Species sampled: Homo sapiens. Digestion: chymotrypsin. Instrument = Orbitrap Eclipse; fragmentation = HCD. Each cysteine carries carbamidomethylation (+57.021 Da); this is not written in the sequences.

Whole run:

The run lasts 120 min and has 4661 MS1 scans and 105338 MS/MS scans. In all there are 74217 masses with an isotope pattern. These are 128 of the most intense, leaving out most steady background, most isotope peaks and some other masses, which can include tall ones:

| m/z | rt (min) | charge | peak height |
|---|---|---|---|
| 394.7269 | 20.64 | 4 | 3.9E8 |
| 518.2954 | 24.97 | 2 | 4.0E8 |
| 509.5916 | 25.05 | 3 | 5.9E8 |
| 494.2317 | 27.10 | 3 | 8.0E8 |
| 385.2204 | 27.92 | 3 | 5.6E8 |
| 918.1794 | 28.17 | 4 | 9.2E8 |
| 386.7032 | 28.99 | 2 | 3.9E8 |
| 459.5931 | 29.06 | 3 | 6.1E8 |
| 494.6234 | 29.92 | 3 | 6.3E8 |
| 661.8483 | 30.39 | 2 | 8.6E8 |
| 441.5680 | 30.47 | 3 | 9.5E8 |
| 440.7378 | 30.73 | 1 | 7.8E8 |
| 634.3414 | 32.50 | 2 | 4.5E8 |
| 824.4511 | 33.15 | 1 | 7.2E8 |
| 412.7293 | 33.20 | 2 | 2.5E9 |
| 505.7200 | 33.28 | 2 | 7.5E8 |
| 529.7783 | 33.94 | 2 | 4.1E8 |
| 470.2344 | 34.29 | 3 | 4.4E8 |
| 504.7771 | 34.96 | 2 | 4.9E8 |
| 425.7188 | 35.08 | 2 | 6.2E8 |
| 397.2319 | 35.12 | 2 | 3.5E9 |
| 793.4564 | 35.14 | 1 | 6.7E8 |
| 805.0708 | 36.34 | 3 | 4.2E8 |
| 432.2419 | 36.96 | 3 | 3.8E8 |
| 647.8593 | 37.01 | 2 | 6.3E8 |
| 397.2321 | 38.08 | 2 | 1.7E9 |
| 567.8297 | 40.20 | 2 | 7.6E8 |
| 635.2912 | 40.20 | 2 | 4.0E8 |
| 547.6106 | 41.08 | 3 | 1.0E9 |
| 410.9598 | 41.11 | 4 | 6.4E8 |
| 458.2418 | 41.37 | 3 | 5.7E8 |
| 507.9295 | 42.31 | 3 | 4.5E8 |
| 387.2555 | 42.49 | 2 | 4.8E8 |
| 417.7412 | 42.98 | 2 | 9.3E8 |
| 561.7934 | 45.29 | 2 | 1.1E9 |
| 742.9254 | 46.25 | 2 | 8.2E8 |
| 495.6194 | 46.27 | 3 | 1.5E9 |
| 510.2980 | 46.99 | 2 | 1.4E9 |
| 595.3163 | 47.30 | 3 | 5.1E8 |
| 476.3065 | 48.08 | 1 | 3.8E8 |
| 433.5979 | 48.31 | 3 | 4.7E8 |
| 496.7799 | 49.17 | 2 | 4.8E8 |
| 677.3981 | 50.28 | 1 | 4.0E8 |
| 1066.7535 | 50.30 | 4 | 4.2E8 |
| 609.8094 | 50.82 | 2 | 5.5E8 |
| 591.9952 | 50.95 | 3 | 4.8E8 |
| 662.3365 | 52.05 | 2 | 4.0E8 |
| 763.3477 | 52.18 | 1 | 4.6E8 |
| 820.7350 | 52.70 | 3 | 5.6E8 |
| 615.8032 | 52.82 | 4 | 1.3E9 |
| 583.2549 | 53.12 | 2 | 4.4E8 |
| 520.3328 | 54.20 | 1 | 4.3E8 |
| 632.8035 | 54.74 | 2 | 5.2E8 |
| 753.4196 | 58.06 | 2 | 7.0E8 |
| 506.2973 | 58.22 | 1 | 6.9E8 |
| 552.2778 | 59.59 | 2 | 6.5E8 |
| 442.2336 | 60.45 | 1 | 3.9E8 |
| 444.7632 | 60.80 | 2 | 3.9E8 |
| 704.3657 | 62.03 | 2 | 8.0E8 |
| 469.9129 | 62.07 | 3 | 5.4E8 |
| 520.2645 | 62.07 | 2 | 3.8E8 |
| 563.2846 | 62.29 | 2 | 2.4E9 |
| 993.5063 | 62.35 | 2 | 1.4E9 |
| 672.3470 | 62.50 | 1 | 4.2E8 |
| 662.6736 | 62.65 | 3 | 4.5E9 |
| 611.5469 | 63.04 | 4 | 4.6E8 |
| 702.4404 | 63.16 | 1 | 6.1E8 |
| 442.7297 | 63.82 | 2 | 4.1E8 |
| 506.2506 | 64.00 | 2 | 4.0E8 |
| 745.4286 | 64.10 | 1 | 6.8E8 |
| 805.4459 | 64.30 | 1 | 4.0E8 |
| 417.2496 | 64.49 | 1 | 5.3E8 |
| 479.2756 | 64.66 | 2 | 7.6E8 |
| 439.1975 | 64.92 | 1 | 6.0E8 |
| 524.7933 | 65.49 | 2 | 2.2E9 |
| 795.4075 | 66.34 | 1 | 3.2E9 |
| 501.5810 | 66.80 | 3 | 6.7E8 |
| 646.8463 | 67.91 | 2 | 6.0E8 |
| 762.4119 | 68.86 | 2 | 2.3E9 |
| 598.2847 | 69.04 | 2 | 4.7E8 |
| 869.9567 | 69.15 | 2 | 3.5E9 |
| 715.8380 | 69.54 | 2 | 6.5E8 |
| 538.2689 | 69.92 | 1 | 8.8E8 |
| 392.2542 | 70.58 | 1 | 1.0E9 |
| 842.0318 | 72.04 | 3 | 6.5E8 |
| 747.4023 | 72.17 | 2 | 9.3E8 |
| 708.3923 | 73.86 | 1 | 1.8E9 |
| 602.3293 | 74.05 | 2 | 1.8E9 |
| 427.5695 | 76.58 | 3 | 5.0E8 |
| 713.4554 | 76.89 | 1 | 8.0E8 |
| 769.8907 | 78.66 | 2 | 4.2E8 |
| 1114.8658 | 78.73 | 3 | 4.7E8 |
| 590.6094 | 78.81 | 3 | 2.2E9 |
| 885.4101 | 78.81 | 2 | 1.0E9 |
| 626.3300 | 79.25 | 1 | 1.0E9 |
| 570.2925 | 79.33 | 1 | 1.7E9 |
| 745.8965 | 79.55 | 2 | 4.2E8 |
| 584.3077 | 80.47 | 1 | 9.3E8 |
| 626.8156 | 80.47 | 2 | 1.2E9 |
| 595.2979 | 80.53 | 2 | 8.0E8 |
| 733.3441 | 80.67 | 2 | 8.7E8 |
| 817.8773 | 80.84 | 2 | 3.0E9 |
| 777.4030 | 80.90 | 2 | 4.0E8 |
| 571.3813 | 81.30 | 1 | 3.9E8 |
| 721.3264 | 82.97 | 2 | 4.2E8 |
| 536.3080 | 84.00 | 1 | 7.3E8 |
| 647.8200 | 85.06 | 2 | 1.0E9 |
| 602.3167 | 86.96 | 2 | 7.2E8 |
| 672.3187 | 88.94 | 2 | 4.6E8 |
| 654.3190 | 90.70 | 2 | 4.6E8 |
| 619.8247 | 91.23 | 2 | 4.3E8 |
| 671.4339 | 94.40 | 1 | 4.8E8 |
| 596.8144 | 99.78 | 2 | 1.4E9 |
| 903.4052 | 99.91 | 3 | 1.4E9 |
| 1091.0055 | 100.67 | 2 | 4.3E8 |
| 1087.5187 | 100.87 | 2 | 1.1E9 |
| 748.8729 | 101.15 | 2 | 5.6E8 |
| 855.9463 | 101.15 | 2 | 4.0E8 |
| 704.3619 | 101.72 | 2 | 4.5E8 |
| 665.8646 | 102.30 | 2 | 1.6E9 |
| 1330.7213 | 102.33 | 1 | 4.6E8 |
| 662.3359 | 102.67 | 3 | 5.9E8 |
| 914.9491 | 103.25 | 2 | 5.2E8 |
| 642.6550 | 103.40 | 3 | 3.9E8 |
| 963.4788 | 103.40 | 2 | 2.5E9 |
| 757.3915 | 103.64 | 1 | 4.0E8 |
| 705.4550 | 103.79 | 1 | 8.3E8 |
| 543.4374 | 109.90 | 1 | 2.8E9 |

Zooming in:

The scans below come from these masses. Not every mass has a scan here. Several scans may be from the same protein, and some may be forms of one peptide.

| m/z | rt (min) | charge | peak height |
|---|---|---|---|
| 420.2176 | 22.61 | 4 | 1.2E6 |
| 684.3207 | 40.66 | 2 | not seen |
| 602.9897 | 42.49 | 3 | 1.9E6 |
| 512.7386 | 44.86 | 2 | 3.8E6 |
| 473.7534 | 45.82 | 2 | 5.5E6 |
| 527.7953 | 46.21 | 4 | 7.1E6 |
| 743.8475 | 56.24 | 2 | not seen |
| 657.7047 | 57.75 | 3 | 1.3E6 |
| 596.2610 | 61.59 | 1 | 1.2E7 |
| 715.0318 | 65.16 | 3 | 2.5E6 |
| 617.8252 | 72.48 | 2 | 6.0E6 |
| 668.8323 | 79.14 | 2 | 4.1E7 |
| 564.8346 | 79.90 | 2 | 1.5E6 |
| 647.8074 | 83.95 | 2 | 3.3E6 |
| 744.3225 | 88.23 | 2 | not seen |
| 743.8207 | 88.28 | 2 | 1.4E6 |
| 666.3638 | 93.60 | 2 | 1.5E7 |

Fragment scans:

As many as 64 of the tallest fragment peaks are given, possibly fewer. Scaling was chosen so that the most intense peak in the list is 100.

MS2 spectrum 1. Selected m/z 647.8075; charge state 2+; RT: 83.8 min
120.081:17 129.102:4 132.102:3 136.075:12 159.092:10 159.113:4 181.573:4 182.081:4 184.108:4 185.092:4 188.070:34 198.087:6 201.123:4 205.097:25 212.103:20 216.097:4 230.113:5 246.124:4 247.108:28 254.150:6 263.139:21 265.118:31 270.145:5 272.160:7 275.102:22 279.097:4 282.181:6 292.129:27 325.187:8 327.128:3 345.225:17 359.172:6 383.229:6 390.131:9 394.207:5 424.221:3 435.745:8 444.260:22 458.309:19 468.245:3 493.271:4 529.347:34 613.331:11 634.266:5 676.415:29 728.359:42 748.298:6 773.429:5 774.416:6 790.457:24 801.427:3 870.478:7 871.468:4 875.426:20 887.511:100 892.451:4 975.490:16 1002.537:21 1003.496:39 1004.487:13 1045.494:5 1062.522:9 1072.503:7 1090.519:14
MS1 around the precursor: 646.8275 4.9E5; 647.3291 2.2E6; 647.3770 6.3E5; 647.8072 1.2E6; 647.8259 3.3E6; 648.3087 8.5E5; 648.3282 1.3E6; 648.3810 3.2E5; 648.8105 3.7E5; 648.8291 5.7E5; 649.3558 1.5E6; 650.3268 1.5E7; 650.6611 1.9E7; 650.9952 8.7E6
Putative IDs:
1) LRDLDDFQSW: fairly high
Protein: Spectrin beta chain, non-erythrocytic 1 (SPTBN1, Q01082)
Peak annotations:
120.081 17 imm F
129.102 4 n/a
132.102 3 n/a
136.075 12 n/a
159.092 10 imm W
159.113 4 n/a
181.573 4 n/a
182.081 4 n/a
184.108 4 n/a
185.092 4 n/a
188.070 34 n/a
198.087 6 n/a
201.123 4 n/a
205.097 25 y1
212.103 20 n/a
216.097 4 n/a
230.113 5 n/a
246.124 4 n/a
247.108 28 n/a
254.150 6 n/a
263.139 21 n/a
265.118 31 n/a
270.145 5 n/a
272.160 7 n/a
275.102 22 n/a
279.097 4 n/a
282.181 6 n/a
292.129 27 y2
325.187 8 n/a
327.128 3 n/a
345.225 17 n/a
359.172 6 n/a
383.229 6 n/a
390.131 9 n/a
394.207 5 n/a
424.221 3 n/a
435.745 8 n/a
444.260 22 n/a
458.309 19 n/a
468.245 3 n/a
493.271 4 n/a
529.347 34 n/a
613.331 11 b5
634.266 5 n/a
676.415 29 n/a
728.359 42 b6
748.298 6 n/a
773.429 5 n/a
774.416 6 n/a
790.457 24 n/a
801.427 3 n/a
870.478 7 n/a
871.468 4 n/a
875.426 20 b7
887.511 100 n/a
892.451 4 n/a
975.490 16 n/a
1002.537 21 n/a
1003.496 39 n/a
1004.487 13 n/a
1045.494 5 n/a
1062.522 9 a9
1072.503 7 b9-H2O
1090.519 14 b9

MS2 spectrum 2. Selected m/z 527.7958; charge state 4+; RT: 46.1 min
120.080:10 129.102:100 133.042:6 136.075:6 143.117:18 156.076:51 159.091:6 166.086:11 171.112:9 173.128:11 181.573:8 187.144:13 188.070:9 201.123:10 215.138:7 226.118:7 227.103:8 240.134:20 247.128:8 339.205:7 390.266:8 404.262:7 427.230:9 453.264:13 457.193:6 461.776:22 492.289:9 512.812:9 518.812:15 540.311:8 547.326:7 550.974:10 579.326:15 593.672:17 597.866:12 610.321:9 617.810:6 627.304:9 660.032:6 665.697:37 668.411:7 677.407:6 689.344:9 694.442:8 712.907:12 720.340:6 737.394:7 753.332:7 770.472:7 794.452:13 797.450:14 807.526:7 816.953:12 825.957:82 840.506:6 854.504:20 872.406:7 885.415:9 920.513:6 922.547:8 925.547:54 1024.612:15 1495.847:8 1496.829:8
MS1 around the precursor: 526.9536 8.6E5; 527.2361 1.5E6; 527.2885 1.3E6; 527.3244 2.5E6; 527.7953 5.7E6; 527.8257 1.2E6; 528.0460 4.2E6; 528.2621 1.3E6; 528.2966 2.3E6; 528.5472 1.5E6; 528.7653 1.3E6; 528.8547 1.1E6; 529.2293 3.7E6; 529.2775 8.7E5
Putative IDs:
1) ISEKPETEAVVKEKLTGLH: high
Protein: Spectrin beta chain, non-erythrocytic 1 (SPTBN1, Q01082)
Peak annotations:
120.080 10 n/a
129.102 100 n/a
133.042 6 n/a
136.075 6 n/a
143.117 18 int(AV-CO)
156.076 51 y1
159.091 6 n/a
166.086 11 n/a
171.112 9 int(AV)
173.128 11 a2
181.573 8 n/a
187.144 13 int(LT-CO)
188.070 9 n/a
201.123 10 b2
215.138 7 int(LT)
226.118 7 n/a
227.103 8 int(PE)
240.134 20 n/a
247.128 8 n/a
339.205 7 n/a
390.266 8 n/a
404.262 7 n/a
427.230 9 y4
453.264 13 n/a
457.193 6 int(PETE)
461.776 22 n/a
492.289 9 n/a
512.812 9 y9++
518.812 15 n/a
540.311 8 y5
547.326 7 n/a
550.974 10 y15+++
579.326 15 n/a
593.672 17 y16+++
597.866 12 y11++
610.321 9 n/a
617.810 6 n/a
627.304 9 n/a
660.032 6 n/a
665.697 37 y18+++
668.411 7 y6
677.407 6 n/a
689.344 9 n/a
694.442 8 n/a
712.907 12 y13++
720.340 6 n/a
737.394 7 n/a
753.332 7 n/a
770.472 7 n/a
794.452 13 n/a
797.450 14 y7
807.526 7 n/a
816.953 12 y15-H2O++
825.957 82 y15++
840.506 6 n/a
854.504 20 n/a
872.406 7 n/a
885.415 9 n/a
920.513 6 b17++
922.547 8 n/a
925.547 54 y8
1024.612 15 y9
1495.847 8 n/a
1496.829 8 n/a

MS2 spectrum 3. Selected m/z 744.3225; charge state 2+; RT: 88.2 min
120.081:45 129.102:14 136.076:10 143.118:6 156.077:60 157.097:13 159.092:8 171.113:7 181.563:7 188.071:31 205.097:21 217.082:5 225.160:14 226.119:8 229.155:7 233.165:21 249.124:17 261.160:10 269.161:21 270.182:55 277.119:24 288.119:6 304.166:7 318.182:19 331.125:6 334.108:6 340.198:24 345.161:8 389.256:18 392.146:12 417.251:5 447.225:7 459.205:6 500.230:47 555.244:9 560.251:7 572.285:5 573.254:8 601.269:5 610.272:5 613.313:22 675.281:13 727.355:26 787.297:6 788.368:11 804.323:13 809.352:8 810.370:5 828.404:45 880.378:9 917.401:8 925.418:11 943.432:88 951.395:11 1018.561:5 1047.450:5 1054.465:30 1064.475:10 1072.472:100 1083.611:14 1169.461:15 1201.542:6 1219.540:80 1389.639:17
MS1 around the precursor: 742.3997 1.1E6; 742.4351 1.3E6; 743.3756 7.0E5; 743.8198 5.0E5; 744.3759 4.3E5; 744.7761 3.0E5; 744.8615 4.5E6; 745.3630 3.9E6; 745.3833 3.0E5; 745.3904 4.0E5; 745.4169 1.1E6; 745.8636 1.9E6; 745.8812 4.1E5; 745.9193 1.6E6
Putative IDs:
1) KMFSEADACELW via the M+1 peak: fairly high
Protein: Spectrin beta chain, non-erythrocytic 1 (SPTBN1, Q01082)
Peak annotations:
120.081 45 imm F
129.102 14 n/a
136.076 10 n/a
143.118 6 n/a
156.077 60 n/a
157.097 13 n/a
159.092 8 imm W
171.113 7 n/a
181.563 7 n/a
188.071 31 n/a
205.097 21 y1
217.082 5 n/a
225.160 14 n/a
226.119 8 n/a
229.155 7 n/a
233.165 21 n/a
249.124 17 n/a
261.160 10 n/a
269.161 21 n/a
270.182 55 n/a
277.119 24 n/a
288.119 6 n/a
304.166 7 n/a
318.182 19 y2
331.125 6 n/a
334.108 6 n/a
340.198 24 n/a
345.161 8 n/a
389.256 18 n/a
392.146 12 n/a
417.251 5 n/a
447.225 7 y3
459.205 6 n/a
500.230 47 n/a
555.244 9 n/a
560.251 7 n/a
572.285 5 n/a
573.254 8 n/a
601.269 5 n/a
610.272 5 n/a
613.313 22 n/a
675.281 13 n/a
727.355 26 n/a
787.297 6 n/a
788.368 11 n/a
804.323 13 n/a
809.352 8 b7
810.370 5 n/a
828.404 45 n/a
880.378 9 n/a
917.401 8 n/a
925.418 11 n/a
943.432 88 n/a
951.395 11 n/a
1018.561 5 n/a
1047.450 5 n/a
1054.465 30 n/a
1064.475 10 n/a
1072.472 100 n/a
1083.611 14 n/a
1169.461 15 b10
1201.542 6 n/a
1219.540 80 n/a
1389.639 17 n/a

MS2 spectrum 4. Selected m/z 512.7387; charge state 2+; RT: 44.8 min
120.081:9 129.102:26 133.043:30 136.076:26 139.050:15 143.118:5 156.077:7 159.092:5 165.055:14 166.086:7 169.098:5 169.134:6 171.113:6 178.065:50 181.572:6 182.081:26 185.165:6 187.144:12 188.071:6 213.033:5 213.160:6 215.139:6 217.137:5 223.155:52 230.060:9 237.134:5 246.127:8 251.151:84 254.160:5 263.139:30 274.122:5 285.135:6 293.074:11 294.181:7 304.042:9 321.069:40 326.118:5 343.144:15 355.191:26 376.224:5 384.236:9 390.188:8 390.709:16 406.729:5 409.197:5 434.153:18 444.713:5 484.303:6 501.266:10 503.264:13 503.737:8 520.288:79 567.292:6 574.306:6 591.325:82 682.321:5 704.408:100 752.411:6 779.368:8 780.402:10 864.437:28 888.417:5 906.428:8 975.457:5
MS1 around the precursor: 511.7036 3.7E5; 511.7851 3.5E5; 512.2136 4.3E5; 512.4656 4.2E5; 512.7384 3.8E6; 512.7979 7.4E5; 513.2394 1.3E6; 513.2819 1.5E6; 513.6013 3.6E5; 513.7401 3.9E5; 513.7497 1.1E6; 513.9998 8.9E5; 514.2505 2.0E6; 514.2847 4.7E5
Putative IDs:
1) CCLAPRTF: high
Protein: Protein KPLCE (KPLCE, Q5T750)
Peak annotations:
120.081 9 imm F
129.102 26 n/a
133.043 30 a1
136.076 26 n/a
139.050 15 n/a
143.118 5 n/a
156.077 7 n/a
159.092 5 n/a
165.055 14 n/a
166.086 7 y1
169.098 5 int(AP)
169.134 6 n/a
171.113 6 n/a
178.065 50 n/a
181.572 6 n/a
182.081 26 n/a
185.165 6 n/a
187.144 12 n/a
188.071 6 n/a
213.033 5 n/a
213.160 6 n/a
215.139 6 n/a
217.137 5 n/a
223.155 52 n/a
230.060 9 n/a
237.134 5 n/a
246.127 8 int(CL-CO)
251.151 84 n/a
254.160 5 int(PR)
263.139 30 n/a
274.122 5 int(CL)
285.135 6 n/a
293.074 11 a2
294.181 7 n/a
304.042 9 n/a
321.069 40 b2
326.118 5 n/a
343.144 15 n/a
355.191 26 n/a
376.224 5 n/a
384.236 9 n/a
390.188 8 n/a
390.709 16 n/a
406.729 5 n/a
409.197 5 n/a
434.153 18 b3
444.713 5 n/a
484.303 6 n/a
501.266 10 n/a
503.264 13 y4-NH3
503.737 8 precursor-H2O++
520.288 79 y4
567.292 6 n/a
574.306 6 n/a
591.325 82 y5
682.321 5 n/a
704.408 100 y6
752.411 6 n/a
779.368 8 n/a
780.402 10 n/a
864.437 28 y7
888.417 5 n/a
906.428 8 n/a
975.457 5 n/a

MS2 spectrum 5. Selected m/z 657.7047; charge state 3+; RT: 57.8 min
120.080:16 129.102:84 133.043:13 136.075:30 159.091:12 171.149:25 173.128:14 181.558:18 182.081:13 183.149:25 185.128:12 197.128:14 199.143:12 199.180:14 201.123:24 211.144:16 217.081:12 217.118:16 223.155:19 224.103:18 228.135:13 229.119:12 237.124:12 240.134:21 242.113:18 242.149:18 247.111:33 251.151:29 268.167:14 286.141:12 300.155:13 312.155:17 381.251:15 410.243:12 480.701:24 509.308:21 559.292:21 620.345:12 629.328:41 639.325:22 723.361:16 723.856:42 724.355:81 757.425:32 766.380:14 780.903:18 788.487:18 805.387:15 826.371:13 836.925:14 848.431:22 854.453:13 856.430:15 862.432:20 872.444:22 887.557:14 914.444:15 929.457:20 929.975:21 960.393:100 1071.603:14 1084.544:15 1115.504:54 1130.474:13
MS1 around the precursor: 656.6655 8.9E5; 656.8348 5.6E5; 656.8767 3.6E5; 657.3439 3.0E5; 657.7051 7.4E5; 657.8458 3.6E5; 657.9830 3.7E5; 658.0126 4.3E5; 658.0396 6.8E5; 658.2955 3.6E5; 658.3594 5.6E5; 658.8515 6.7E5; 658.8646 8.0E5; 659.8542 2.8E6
Against scan 2, this peptide measures about 137.06 Da lighter. Recurring here: scan 2's b2. Moved by the same mass, divided by the ion's charge: that scan's y8 to 788.487 (y7 here), y9 to 887.557 (y8 here), y15++ to 757.425 (y14++ here).
Putative IDs:
1) ISEKPETEAVVKEKLTGL: fairly high
Protein: Spectrin beta chain, non-erythrocytic 1 (SPTBN1, Q01082)
Peak annotations:
120.080 16 n/a
129.102 84 n/a
133.043 13 n/a
136.075 30 n/a
159.091 12 n/a
171.149 25 n/a
173.128 14 a2
181.558 18 n/a
182.081 13 n/a
183.149 25 n/a
185.128 12 n/a
197.128 14 n/a
199.143 12 n/a
199.180 14 n/a
201.123 24 b2
211.144 16 n/a
217.081 12 n/a
217.118 16 n/a
223.155 19 n/a
224.103 18 n/a
228.135 13 n/a
229.119 12 n/a
237.124 12 n/a
240.134 21 n/a
242.113 18 n/a
242.149 18 n/a
247.111 33 n/a
251.151 29 n/a
268.167 14 n/a
286.141 12 n/a
300.155 13 n/a
312.155 17 b3-H2O
381.251 15 n/a
410.243 12 n/a
480.701 24 n/a
509.308 21 n/a
559.292 21 n/a
620.345 12 n/a
629.328 41 n/a
639.325 22 n/a
723.361 16 n/a
723.856 42 n/a
724.355 81 n/a
757.425 32 y14++
766.380 14 n/a
780.903 18 n/a
788.487 18 y7
805.387 15 n/a
826.371 13 n/a
836.925 14 n/a
848.431 22 n/a
854.453 13 n/a
856.430 15 n/a
862.432 20 n/a
872.444 22 n/a
887.557 14 y8
914.444 15 b8
929.457 20 n/a
929.975 21 n/a
960.393 100 n/a
1071.603 14 n/a
1084.544 15 b10
1115.504 54 n/a
1130.474 13 n/a

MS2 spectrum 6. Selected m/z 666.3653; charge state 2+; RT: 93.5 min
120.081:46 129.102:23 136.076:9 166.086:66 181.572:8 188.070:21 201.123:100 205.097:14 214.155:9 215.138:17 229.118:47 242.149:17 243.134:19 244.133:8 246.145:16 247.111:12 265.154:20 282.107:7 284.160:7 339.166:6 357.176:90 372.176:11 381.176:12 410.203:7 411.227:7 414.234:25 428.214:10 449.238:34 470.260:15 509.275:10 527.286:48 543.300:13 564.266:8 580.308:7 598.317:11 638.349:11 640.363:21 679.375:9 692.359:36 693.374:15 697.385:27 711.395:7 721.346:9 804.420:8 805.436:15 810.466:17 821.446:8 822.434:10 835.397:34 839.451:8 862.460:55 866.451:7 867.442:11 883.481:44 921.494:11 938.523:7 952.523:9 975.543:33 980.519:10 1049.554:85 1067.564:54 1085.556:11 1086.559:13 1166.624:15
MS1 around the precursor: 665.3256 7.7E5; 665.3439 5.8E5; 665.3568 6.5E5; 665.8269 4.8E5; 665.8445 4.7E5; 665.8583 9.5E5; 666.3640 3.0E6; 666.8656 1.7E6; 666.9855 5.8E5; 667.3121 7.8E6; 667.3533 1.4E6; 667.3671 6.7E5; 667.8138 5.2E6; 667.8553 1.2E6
Putative IDs:
1) DIQLGIKDPSVF: high
Protein: Mammalian ependymin-related protein 1 (EPDR1, Q9UM22)
Peak annotations:
120.081 46 imm F
129.102 23 n/a
136.076 9 n/a
166.086 66 y1
181.572 8 n/a
188.070 21 n/a
201.123 100 a2
205.097 14 n/a
214.155 9 int(IQ-CO)
215.138 17 n/a
229.118 47 b2
242.149 17 int(IQ)
243.134 19 n/a
244.133 8 n/a
246.145 16 n/a
247.111 12 n/a
265.154 20 y2
282.107 7 n/a
284.160 7 int(PSV)
339.166 6 b3-H2O
357.176 90 b3
372.176 11 n/a
381.176 12 n/a
410.203 7 n/a
411.227 7 n/a
414.234 25 int(GIKD)
428.214 10 int(KDPS)
449.238 34 y4
470.260 15 b4
509.275 10 b5-H2O
527.286 48 b5
543.300 13 y10-H2O++
564.266 8 y5
580.308 7 n/a
598.317 11 n/a
638.349 11 n/a
640.363 21 b6
679.375 9 n/a
692.359 36 y6
693.374 15 n/a
697.385 27 n/a
711.395 7 n/a
721.346 9 n/a
804.420 8 n/a
805.436 15 y7
810.466 17 n/a
821.446 8 n/a
822.434 10 n/a
835.397 34 n/a
839.451 8 n/a
862.460 55 y8
866.451 7 b8-NH3
867.442 11 n/a
883.481 44 b8
921.494 11 n/a
938.523 7 n/a
952.523 9 n/a
975.543 33 y9
980.519 10 n/a
1049.554 85 b10-H2O
1067.564 54 b10
1085.556 11 n/a
1086.559 13 n/a
1166.624 15 b11

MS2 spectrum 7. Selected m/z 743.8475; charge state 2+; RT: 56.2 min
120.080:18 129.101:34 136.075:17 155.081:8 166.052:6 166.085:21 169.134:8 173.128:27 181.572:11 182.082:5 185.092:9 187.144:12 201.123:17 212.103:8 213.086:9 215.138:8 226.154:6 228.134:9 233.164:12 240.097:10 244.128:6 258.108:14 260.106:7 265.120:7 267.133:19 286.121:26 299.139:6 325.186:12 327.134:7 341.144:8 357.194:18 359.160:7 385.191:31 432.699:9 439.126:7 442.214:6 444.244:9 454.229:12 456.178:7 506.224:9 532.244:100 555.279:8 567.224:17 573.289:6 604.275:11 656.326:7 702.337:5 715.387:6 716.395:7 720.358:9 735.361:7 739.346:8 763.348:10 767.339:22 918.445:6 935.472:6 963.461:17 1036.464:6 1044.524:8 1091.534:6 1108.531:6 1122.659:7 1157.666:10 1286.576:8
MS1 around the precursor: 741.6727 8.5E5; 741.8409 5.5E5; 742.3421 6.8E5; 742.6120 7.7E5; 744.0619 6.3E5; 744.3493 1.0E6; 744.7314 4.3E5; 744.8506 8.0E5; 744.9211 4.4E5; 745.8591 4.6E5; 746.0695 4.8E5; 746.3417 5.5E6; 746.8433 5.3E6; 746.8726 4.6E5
Putative IDs:
1) TVKDCYPVQETF: high
Protein: Mammalian ependymin-related protein 1 (EPDR1, Q9UM22)
Peak annotations:
120.080 18 imm F
129.101 34 n/a
136.075 17 imm Y
155.081 8 n/a
166.052 6 n/a
166.085 21 y1
169.134 8 n/a
173.128 27 a2
181.572 11 n/a
182.082 5 n/a
185.092 9 n/a
187.144 12 n/a
201.123 17 b2
212.103 8 n/a
213.086 9 n/a
215.138 8 n/a
226.154 6 n/a
228.134 9 n/a
233.164 12 n/a
240.097 10 n/a
244.128 6 n/a
258.108 14 n/a
260.106 7 n/a
265.120 7 n/a
267.133 19 y2
286.121 26 n/a
299.139 6 n/a
325.186 12 int(PVQ)
327.134 7 n/a
341.144 8 n/a
357.194 18 n/a
359.160 7 n/a
385.191 31 n/a
432.699 9 b7++
439.126 7 int(DCY)
442.214 6 n/a
444.244 9 b4
454.229 12 int(PVQE)
456.178 7 n/a
506.224 9 y4-H2O
532.244 100 n/a
555.279 8 int(PVQET)
567.224 17 int(KDCY)
573.289 6 n/a
604.275 11 b5
656.326 7 n/a
702.337 5 y6-H2O
715.387 6 n/a
716.395 7 n/a
720.358 9 y6
735.361 7 n/a
739.346 8 a6
763.348 10 n/a
767.339 22 b6
918.445 6 n/a
935.472 6 n/a
963.461 17 b8
1036.464 6 n/a
1044.524 8 n/a
1091.534 6 b9
1108.531 6 n/a
1122.659 7 n/a
1157.666 10 n/a
1286.576 8 y10

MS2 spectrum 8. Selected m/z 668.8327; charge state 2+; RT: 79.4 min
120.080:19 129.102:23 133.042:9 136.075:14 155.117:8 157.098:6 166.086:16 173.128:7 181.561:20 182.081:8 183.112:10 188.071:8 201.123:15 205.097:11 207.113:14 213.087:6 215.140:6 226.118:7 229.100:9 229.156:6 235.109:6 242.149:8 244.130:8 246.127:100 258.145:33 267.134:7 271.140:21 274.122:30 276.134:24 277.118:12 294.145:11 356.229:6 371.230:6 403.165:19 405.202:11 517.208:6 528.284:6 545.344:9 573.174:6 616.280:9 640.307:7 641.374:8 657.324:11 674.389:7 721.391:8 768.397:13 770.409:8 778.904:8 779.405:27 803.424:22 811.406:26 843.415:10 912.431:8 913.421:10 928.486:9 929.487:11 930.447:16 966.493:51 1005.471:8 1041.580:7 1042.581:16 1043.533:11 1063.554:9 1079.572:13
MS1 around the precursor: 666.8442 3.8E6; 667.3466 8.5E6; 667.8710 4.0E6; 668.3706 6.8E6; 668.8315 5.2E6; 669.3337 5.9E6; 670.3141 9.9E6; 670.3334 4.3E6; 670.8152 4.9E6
Putative IDs:
1) CLENVDKALQF: high
Protein: Spectrin beta chain, non-erythrocytic 1 (SPTBN1, Q01082) (or a close relative)
Peak annotations:
120.080 19 imm F
129.102 23 n/a
133.042 9 a1
136.075 14 n/a
155.117 8 n/a
157.098 6 n/a
166.086 16 y1
173.128 7 n/a
181.561 20 n/a
182.081 8 n/a
183.112 10 n/a
188.071 8 n/a
201.123 15 n/a
205.097 11 n/a
207.113 14 n/a
213.087 6 n/a
215.140 6 n/a
226.118 7 n/a
229.100 9 n/a
229.156 6 n/a
235.109 6 n/a
242.149 8 n/a
244.130 8 n/a
246.127 100 a2
258.145 33 n/a
267.134 7 n/a
271.140 21 n/a
274.122 30 b2
276.134 24 y2-H2O
277.118 12 y2-NH3
294.145 11 y2
356.229 6 n/a
371.230 6 n/a
403.165 19 b3
405.202 11 n/a
517.208 6 b4
528.284 6 n/a
545.344 9 n/a
573.174 6 n/a
616.280 9 b5
640.307 7 n/a
641.374 8 n/a
657.324 11 n/a
674.389 7 n/a
721.391 8 y6
768.397 13 n/a
770.409 8 n/a
778.904 8 n/a
779.405 27 n/a
803.424 22 y7-NH3
811.406 26 n/a
843.415 10 n/a
912.431 8 b8-H2O
913.421 10 b8-NH3
928.486 9 n/a
929.487 11 n/a
930.447 16 b8
966.493 51 n/a
1005.471 8 n/a
1041.580 7 n/a
1042.581 16 n/a
1043.533 11 b9
1063.554 9 y9
1079.572 13 n/a

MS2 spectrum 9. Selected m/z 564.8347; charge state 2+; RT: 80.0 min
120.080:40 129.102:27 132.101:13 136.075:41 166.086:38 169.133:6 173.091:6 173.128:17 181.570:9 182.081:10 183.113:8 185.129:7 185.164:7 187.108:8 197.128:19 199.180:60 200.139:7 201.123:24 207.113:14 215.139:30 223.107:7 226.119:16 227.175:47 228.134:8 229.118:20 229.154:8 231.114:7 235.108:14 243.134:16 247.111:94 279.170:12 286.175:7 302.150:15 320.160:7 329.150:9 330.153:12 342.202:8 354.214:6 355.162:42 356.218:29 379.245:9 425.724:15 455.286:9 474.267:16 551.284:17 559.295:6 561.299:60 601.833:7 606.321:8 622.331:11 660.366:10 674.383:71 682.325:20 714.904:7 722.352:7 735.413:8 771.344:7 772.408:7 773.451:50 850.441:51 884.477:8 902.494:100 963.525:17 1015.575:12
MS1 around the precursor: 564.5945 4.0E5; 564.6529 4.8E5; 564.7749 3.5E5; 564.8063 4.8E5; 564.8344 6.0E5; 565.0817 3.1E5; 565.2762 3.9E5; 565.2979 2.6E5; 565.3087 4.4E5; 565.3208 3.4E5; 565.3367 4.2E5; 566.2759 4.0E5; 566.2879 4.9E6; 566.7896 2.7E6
Putative IDs:
1) LLEVLSGERL: low
2) LLEVISGERL: very low
Protein: Spectrin beta chain, non-erythrocytic 1 (SPTBN1, Q01082) (or a close relative)
Peak annotations, assuming the first:
120.080 40 n/a
129.102 27 n/a
132.101 13 y1
136.075 41 n/a
166.086 38 n/a
169.133 6 n/a
173.091 6 n/a
173.128 17 n/a
181.570 9 n/a
182.081 10 n/a
183.113 8 n/a
185.129 7 n/a
185.164 7 n/a
187.108 8 n/a
197.128 19 n/a
199.180 60 a2
200.139 7 n/a
201.123 24 n/a
207.113 14 n/a
215.139 30 n/a
223.107 7 n/a
226.119 16 n/a
227.175 47 b2
228.134 8 n/a
229.118 20 n/a
229.154 8 n/a
231.114 7 n/a
235.108 14 n/a
243.134 16 n/a
247.111 94 n/a
279.170 12 n/a
286.175 7 n/a
302.150 15 n/a
320.160 7 n/a
329.150 9 n/a
330.153 12 n/a
342.202 8 int(LEV)
354.214 6 n/a
355.162 42 n/a
356.218 29 b3
379.245 9 n/a
425.724 15 n/a
455.286 9 b4
474.267 16 y4
551.284 17 n/a
559.295 6 n/a
561.299 60 y5
601.833 7 n/a
606.321 8 n/a
622.331 11 n/a
660.366 10 n/a
674.383 71 y6
682.325 20 n/a
714.904 7 n/a
722.352 7 n/a
735.413 8 n/a
771.344 7 n/a
772.408 7 n/a
773.451 50 y7
850.441 51 n/a
884.477 8 y8-H2O
902.494 100 y8
963.525 17 n/a
1015.575 12 y9

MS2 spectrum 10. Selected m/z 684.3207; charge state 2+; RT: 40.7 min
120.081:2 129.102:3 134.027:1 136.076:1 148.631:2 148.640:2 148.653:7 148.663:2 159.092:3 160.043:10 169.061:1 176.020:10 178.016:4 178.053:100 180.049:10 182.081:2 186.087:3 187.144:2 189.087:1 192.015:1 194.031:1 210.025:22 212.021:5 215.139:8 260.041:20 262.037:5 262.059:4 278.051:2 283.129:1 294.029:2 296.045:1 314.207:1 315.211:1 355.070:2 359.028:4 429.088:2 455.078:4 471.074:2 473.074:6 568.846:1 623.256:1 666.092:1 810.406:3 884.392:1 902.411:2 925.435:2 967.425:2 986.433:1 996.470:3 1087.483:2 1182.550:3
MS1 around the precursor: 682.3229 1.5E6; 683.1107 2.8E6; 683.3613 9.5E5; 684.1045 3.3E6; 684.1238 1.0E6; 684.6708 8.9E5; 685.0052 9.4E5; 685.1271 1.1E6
Putative IDs:
1) GQWADSRANTVY: fairly high
Protein: Homer protein homolog 1 (HOMER1, Q86YM7) (or a close relative)
Peak annotations:
120.081 2 n/a
129.102 3 n/a
134.027 1 n/a
136.076 1 imm Y
148.631 2 n/a
148.640 2 n/a
148.653 7 n/a
148.663 2 n/a
159.092 3 imm W
160.043 10 n/a
169.061 1 b2-NH3
176.020 10 n/a
178.016 4 n/a
178.053 100 n/a
180.049 10 n/a
182.081 2 y1
186.087 3 b2
187.144 2 n/a
189.087 1 n/a
192.015 1 n/a
194.031 1 n/a
210.025 22 n/a
212.021 5 n/a
215.139 8 n/a
260.041 20 n/a
262.037 5 n/a
262.059 4 n/a
278.051 2 n/a
283.129 1 n/a
294.029 2 n/a
296.045 1 n/a
314.207 1 n/a
315.211 1 n/a
355.070 2 n/a
359.028 4 n/a
429.088 2 n/a
455.078 4 n/a
471.074 2 n/a
473.074 6 n/a
568.846 1 n/a
623.256 1 n/a
666.092 1 n/a
810.406 3 y7
884.392 1 n/a
902.411 2 n/a
925.435 2 y8
967.425 2 n/a
986.433 1 b9
996.470 3 y9
1087.483 2 b10
1182.550 3 y10

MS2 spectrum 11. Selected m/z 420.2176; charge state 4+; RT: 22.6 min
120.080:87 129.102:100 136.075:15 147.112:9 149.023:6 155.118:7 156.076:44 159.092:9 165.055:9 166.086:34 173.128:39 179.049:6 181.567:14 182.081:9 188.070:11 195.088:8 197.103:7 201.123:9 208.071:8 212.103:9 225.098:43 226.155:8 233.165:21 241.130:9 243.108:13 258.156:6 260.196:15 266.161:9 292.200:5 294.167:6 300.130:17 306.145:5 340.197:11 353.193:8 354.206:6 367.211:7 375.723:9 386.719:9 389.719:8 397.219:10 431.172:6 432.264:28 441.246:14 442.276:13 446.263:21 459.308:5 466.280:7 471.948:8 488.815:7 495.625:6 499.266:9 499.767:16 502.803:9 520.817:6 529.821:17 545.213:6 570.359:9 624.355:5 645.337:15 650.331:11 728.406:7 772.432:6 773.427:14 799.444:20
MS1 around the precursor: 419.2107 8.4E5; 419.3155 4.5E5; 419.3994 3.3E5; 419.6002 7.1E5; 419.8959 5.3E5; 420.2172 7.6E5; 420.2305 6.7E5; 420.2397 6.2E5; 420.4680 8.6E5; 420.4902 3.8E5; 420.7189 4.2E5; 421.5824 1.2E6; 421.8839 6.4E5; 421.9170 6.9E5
Putative IDs:
1) LKEQRVHLENMGSH: high
Protein: Spectrin beta chain, non-erythrocytic 1 (SPTBN1, Q01082) (or a close relative)
Peak annotations:
120.080 87 n/a
129.102 100 n/a
136.075 15 n/a
147.112 9 n/a
149.023 6 n/a
155.118 7 n/a
156.076 44 y1
159.092 9 n/a
165.055 9 n/a
166.086 34 n/a
173.128 39 n/a
179.049 6 n/a
181.567 14 n/a
182.081 9 n/a
188.070 11 n/a
195.088 8 n/a
197.103 7 n/a
201.123 9 n/a
208.071 8 n/a
212.103 9 n/a
225.098 43 y2-H2O
226.155 8 n/a
233.165 21 n/a
241.130 9 n/a
243.108 13 y2
258.156 6 n/a
260.196 15 n/a
266.161 9 n/a
292.200 5 n/a
294.167 6 n/a
300.130 17 y3
306.145 5 n/a
340.197 11 n/a
353.193 8 n/a
354.206 6 b3-NH3
367.211 7 n/a
375.723 9 n/a
386.719 9 n/a
389.719 8 n/a
397.219 10 n/a
431.172 6 y4
432.264 28 n/a
441.246 14 n/a
442.276 13 n/a
446.263 21 b7++
459.308 5 n/a
466.280 7 n/a
471.948 8 n/a
488.815 7 n/a
495.625 6 n/a
499.266 9 n/a
499.767 16 n/a
502.803 9 b8++
520.817 6 n/a
529.821 17 n/a
545.213 6 y5
570.359 9 n/a
624.355 5 b10++
645.337 15 n/a
650.331 11 n/a
728.406 7 n/a
772.432 6 n/a
773.427 14 n/a
799.444 20 n/a

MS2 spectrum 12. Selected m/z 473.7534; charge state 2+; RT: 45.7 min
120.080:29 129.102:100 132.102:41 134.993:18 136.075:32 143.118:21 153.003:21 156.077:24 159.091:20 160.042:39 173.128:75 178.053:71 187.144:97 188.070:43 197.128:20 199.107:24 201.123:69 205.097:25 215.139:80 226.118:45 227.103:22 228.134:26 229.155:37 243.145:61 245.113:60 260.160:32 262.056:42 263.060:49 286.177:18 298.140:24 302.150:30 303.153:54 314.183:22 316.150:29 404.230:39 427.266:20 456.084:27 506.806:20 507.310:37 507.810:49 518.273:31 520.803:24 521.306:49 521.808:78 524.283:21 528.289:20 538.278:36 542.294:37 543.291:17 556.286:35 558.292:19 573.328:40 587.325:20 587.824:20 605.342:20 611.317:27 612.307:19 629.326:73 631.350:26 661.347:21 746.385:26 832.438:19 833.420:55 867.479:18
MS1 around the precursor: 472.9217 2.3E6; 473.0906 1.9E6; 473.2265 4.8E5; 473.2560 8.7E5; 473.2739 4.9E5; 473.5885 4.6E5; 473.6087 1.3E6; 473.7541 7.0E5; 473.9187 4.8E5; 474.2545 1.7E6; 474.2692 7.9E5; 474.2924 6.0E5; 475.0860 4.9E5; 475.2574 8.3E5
Putative IDs:
1) ISDINKAW: high
Protein: Spectrin beta chain, non-erythrocytic 1 (SPTBN1, Q01082) (or a close relative)
Peak annotations:
120.080 29 n/a
129.102 100 n/a
132.102 41 n/a
134.993 18 n/a
136.075 32 n/a
143.118 21 n/a
153.003 21 n/a
156.077 24 n/a
159.091 20 imm W
160.042 39 n/a
173.128 75 a2
178.053 71 n/a
187.144 97 n/a
188.070 43 n/a
197.128 20 n/a
199.107 24 n/a
201.123 69 b2
205.097 25 y1
215.139 80 n/a
226.118 45 n/a
227.103 22 n/a
228.134 26 n/a
229.155 37 n/a
243.145 61 n/a
245.113 60 n/a
260.160 32 n/a
262.056 42 n/a
263.060 49 n/a
286.177 18 n/a
298.140 24 b3-H2O
302.150 30 n/a
303.153 54 n/a
314.183 22 n/a
316.150 29 b3
404.230 39 y3
427.266 20 n/a
456.084 27 n/a
506.806 20 n/a
507.310 37 n/a
507.810 49 n/a
518.273 31 y4
520.803 24 n/a
521.306 49 n/a
521.808 78 n/a
524.283 21 n/a
528.289 20 n/a
538.278 36 n/a
542.294 37 n/a
543.291 17 n/a
556.286 35 n/a
558.292 19 n/a
573.328 40 n/a
587.325 20 n/a
587.824 20 n/a
605.342 20 n/a
611.317 27 n/a
612.307 19 n/a
629.326 73 n/a
631.350 26 y5
661.347 21 n/a
746.385 26 y6
832.438 19 n/a
833.420 55 y7
867.479 18 n/a

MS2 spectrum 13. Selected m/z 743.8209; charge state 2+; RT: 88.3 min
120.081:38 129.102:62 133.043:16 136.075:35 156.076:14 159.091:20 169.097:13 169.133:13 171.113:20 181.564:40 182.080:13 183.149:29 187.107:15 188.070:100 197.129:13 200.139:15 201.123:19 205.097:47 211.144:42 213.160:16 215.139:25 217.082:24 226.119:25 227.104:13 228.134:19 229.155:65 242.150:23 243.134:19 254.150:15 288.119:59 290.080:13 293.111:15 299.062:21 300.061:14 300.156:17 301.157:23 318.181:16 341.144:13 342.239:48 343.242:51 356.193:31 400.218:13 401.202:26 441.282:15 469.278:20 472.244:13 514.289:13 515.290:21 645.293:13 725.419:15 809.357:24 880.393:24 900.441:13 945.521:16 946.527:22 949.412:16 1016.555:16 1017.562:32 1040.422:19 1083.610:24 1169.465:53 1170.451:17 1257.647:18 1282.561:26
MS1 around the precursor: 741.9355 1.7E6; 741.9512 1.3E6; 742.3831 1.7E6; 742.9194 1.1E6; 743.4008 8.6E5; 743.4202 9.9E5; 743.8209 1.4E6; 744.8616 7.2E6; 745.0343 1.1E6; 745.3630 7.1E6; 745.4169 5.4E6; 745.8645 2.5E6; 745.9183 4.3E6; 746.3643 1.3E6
Putative IDs:
1) KMFSEADACELW: fairly high
Protein: Spectrin beta chain, non-erythrocytic 1 (SPTBN1, Q01082)
Peak annotations:
120.081 38 imm F
129.102 62 n/a
133.043 16 imm C(cam)
136.075 35 n/a
156.076 14 n/a
159.091 20 imm W
169.097 13 n/a
169.133 13 n/a
171.113 20 n/a
181.564 40 n/a
182.080 13 n/a
183.149 29 n/a
187.107 15 n/a
188.070 100 n/a
197.129 13 n/a
200.139 15 n/a
201.123 19 n/a
205.097 47 y1
211.144 42 n/a
213.160 16 n/a
215.139 25 n/a
217.082 24 n/a
226.119 25 n/a
227.104 13 n/a
228.134 19 n/a
229.155 65 n/a
242.150 23 n/a
243.134 19 n/a
254.150 15 n/a
288.119 59 n/a
290.080 13 n/a
293.111 15 n/a
299.062 21 n/a
300.061 14 n/a
300.156 17 n/a
301.157 23 n/a
318.181 16 y2
341.144 13 n/a
342.239 48 n/a
343.242 51 n/a
356.193 31 n/a
400.218 13 n/a
401.202 26 n/a
441.282 15 n/a
469.278 20 n/a
472.244 13 n/a
514.289 13 n/a
515.290 21 n/a
645.293 13 n/a
725.419 15 n/a
809.357 24 b7
880.393 24 b8
900.441 13 n/a
945.521 16 n/a
946.527 22 n/a
949.412 16 n/a
1016.555 16 n/a
1017.562 32 n/a
1040.422 19 b9
1083.610 24 n/a
1169.465 53 b10
1170.451 17 n/a
1257.647 18 n/a
1282.561 26 b11

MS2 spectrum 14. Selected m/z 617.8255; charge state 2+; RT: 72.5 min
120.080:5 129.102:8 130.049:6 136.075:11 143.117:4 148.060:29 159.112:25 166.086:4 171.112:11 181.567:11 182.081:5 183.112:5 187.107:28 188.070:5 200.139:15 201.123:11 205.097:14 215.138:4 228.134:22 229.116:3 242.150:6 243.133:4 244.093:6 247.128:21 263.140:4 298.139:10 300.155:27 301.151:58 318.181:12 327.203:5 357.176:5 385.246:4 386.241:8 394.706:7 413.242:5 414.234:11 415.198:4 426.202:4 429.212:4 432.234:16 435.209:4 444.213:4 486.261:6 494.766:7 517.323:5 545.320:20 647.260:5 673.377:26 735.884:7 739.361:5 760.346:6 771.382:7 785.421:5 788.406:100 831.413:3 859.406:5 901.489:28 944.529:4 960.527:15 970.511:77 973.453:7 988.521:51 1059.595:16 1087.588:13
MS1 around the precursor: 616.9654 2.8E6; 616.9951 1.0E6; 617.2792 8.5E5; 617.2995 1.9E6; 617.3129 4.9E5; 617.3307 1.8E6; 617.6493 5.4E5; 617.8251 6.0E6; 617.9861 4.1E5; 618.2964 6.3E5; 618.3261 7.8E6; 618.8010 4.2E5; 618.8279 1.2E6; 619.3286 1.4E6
Putative IDs:
1) RFQIQDISVE: high
Protein: Spectrin beta chain, non-erythrocytic 1 (SPTBN1, Q01082) (or a close relative)
Peak annotations:
120.080 5 imm F
129.102 8 n/a
130.049 6 y1-H2O
136.075 11 n/a
143.117 4 n/a
148.060 29 y1
159.112 25 int(SV-CO)
166.086 4 n/a
171.112 11 n/a
181.567 11 n/a
182.081 5 n/a
183.112 5 int(IS-H2O)
187.107 28 int(SV)
188.070 5 n/a
200.139 15 n/a
201.123 11 int(IS)
205.097 14 n/a
215.138 4 n/a
228.134 22 n/a
229.116 3 y2-H2O
242.150 6 int(QI)
243.133 4 n/a
244.093 6 int(QD)
247.128 21 y2
263.140 4 n/a
298.139 10 n/a
300.155 27 n/a
301.151 58 n/a
318.181 12 n/a
327.203 5 n/a
357.176 5 int(IQD)
385.246 4 n/a
386.241 8 n/a
394.706 7 b6++
413.242 5 n/a
414.234 11 n/a
415.198 4 n/a
426.202 4 n/a
429.212 4 n/a
432.234 16 b3
435.209 4 n/a
444.213 4 n/a
486.261 6 n/a
494.766 7 b8++
517.323 5 a4
545.320 20 b4
647.260 5 n/a
673.377 26 b5
735.884 7 n/a
739.361 5 n/a
760.346 6 n/a
771.382 7 b6-NH3
785.421 5 n/a
788.406 100 b6
831.413 3 n/a
859.406 5 n/a
901.489 28 b7
944.529 4 n/a
960.527 15 a8
970.511 77 b8-H2O
973.453 7 n/a
988.521 51 b8
1059.595 16 a9
1087.588 13 b9

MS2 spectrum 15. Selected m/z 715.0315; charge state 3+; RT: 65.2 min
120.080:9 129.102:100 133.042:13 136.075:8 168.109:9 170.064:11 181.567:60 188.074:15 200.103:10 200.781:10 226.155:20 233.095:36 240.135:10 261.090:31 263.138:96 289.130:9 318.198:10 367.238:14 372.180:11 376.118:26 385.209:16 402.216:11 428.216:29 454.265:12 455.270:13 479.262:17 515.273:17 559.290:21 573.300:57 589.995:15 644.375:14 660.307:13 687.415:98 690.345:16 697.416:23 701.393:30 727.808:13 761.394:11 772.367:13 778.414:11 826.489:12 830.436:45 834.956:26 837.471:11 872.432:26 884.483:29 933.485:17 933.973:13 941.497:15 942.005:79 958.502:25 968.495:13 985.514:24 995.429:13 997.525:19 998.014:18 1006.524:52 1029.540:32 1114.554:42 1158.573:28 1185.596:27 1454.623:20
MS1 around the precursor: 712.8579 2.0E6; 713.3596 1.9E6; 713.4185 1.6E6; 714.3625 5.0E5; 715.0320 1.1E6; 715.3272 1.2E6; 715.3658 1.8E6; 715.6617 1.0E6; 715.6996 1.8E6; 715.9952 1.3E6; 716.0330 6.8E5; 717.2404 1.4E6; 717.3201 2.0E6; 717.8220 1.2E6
Putative IDs:
1) MEDVIRQIEAQEKPRDVS: high
Protein: Spectrin beta chain, non-erythrocytic 1 (SPTBN1, Q01082)
Peak annotations:
120.080 9 n/a
129.102 100 n/a
133.042 13 n/a
136.075 8 n/a
168.109 9 n/a
170.064 11 n/a
181.567 60 n/a
188.074 15 n/a
200.103 10 int(AQ)
200.781 10 n/a
226.155 20 int(KP)
233.095 36 a2
240.135 10 n/a
261.090 31 b2
263.138 96 n/a
289.130 9 n/a
318.198 10 n/a
367.238 14 n/a
372.180 11 n/a
376.118 26 b3
385.209 16 n/a
402.216 11 n/a
428.216 29 n/a
454.265 12 n/a
455.270 13 n/a
479.262 17 n/a
515.273 17 y9++
559.290 21 n/a
573.300 57 y5
589.995 15 y15+++
644.375 14 n/a
660.307 13 n/a
687.415 98 n/a
690.345 16 n/a
697.416 23 n/a
701.393 30 y6
727.808 13 n/a
761.394 11 n/a
772.367 13 n/a
778.414 11 y13++
826.489 12 n/a
830.436 45 y7
834.956 26 y14++
837.471 11 n/a
872.432 26 b7
884.483 29 y15++
933.485 17 y16-NH3++
933.973 13 n/a
941.497 15 n/a
942.005 79 y16++
958.502 25 y8
968.495 13 b8-NH3
985.514 24 b8
995.429 13 n/a
997.525 19 y17-H2O++
998.014 18 y17-NH3++
1006.524 52 y17++
1029.540 32 y9
1114.554 42 b9
1158.573 28 y10
1185.596 27 b10
1454.623 20 n/a

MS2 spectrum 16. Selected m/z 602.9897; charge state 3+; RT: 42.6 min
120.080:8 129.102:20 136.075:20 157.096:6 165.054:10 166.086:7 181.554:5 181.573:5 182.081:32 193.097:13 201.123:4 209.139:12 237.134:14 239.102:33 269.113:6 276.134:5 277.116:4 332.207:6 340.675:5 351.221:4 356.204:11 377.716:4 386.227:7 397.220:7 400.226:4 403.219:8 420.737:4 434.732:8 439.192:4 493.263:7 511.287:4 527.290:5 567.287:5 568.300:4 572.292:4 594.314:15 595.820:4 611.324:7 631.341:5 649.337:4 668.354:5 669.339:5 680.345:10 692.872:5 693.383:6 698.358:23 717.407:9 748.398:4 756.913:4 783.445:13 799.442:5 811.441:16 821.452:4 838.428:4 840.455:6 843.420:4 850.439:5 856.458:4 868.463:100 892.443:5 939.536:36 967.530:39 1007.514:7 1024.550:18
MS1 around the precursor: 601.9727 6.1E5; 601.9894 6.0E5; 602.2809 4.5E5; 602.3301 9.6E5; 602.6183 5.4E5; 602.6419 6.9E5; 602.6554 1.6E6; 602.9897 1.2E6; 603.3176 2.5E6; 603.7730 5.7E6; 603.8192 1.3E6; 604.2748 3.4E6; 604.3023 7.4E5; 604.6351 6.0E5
Putative IDs:
1) KNREASLGEASKLQQF via the M+1 peak: fairly high
Protein: Spectrin beta chain, non-erythrocytic 1 (SPTBN1, Q01082)
Peak annotations:
120.080 8 imm F
129.102 20 n/a
136.075 20 n/a
157.096 6 n/a
165.054 10 n/a
166.086 7 y1
181.554 5 n/a
181.573 5 n/a
182.081 32 n/a
193.097 13 n/a
201.123 4 n/a
209.139 12 n/a
237.134 14 n/a
239.102 33 n/a
269.113 6 n/a
276.134 5 y2-H2O
277.116 4 y2-NH3
332.207 6 n/a
340.675 5 n/a
351.221 4 n/a
356.204 11 n/a
377.716 4 n/a
386.227 7 n/a
397.220 7 n/a
400.226 4 b7++
403.219 8 n/a
420.737 4 n/a
434.732 8 n/a
439.192 4 n/a
493.263 7 b9++
511.287 4 n/a
527.290 5 n/a
567.287 5 n/a
568.300 4 n/a
572.292 4 b11++
594.314 15 n/a
595.820 4 n/a
611.324 7 n/a
631.341 5 n/a
649.337 4 n/a
668.354 5 b6-H2O
669.339 5 b6-NH3
680.345 10 n/a
692.872 5 b13++
693.383 6 n/a
698.358 23 n/a
717.407 9 n/a
748.398 4 b14-NH3++
756.913 4 b14++
783.445 13 n/a
799.442 5 b7
811.441 16 n/a
821.452 4 y7
838.428 4 n/a
840.455 6 n/a
843.420 4 n/a
850.439 5 n/a
856.458 4 b8
868.463 100 n/a
892.443 5 n/a
939.536 36 n/a
967.530 39 n/a
1007.514 7 y9
1024.550 18 n/a

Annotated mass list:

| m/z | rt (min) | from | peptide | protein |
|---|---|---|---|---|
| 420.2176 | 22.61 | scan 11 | LKEQRVHLENMGSH | SPTBN1 (or a close relative) |
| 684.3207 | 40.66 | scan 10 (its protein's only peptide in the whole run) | GQWADSRANTVY | HOMER1 (or a close relative) (rests on one peptide) |
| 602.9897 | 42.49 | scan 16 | KNREASLGEASKLQQF via the M+1 peak | SPTBN1 |
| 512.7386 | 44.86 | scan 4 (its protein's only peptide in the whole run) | CCLAPRTF | KPLCE (rests on one peptide) |
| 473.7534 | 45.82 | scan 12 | ISDINKAW | SPTBN1 (or a close relative) |
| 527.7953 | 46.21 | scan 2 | ISEKPETEAVVKEKLTGLH | SPTBN1 |
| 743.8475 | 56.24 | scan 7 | TVKDCYPVQETF | EPDR1 |
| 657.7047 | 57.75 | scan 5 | ISEKPETEAVVKEKLTGL | SPTBN1 |
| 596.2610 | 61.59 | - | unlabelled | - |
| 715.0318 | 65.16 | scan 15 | MEDVIRQIEAQEKPRDVS | SPTBN1 |
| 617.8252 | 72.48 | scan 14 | RFQIQDISVE | SPTBN1 (or a close relative) |
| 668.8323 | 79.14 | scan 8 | CLENVDKALQF | SPTBN1 (or a close relative) |
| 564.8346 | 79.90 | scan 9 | LLEVLSGERL (I or L uncertain) | SPTBN1 (or a close relative) |
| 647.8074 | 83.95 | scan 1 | LRDLDDFQSW | SPTBN1 |
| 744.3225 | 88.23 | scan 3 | KMFSEADACELW via the M+1 peak | SPTBN1 |
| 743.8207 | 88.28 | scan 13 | KMFSEADACELW | SPTBN1 |
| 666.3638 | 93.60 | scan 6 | DIQLGIKDPSVF | EPDR1 |

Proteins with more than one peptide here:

- Scans 1, 2, 3, 5, 8, 9, 11, 12, 13, 14, 15 and 16: 11 peptides of Spectrin beta chain, non-erythrocytic 1 (SPTBN1, Q01082). These scans cover residues 91-100, 112-136, 156-165, 389-396, 853-864, 1052-1077, 1341-1359 and 1927-1944 of its 2364 residues. 5 of the peptides could also come from a close relative.
- Scans 6 and 7: 2 peptides of Mammalian ependymin-related protein 1 (EPDR1, Q9UM22). These scans cover residues 168-179 and 193-204 of its 224 residues.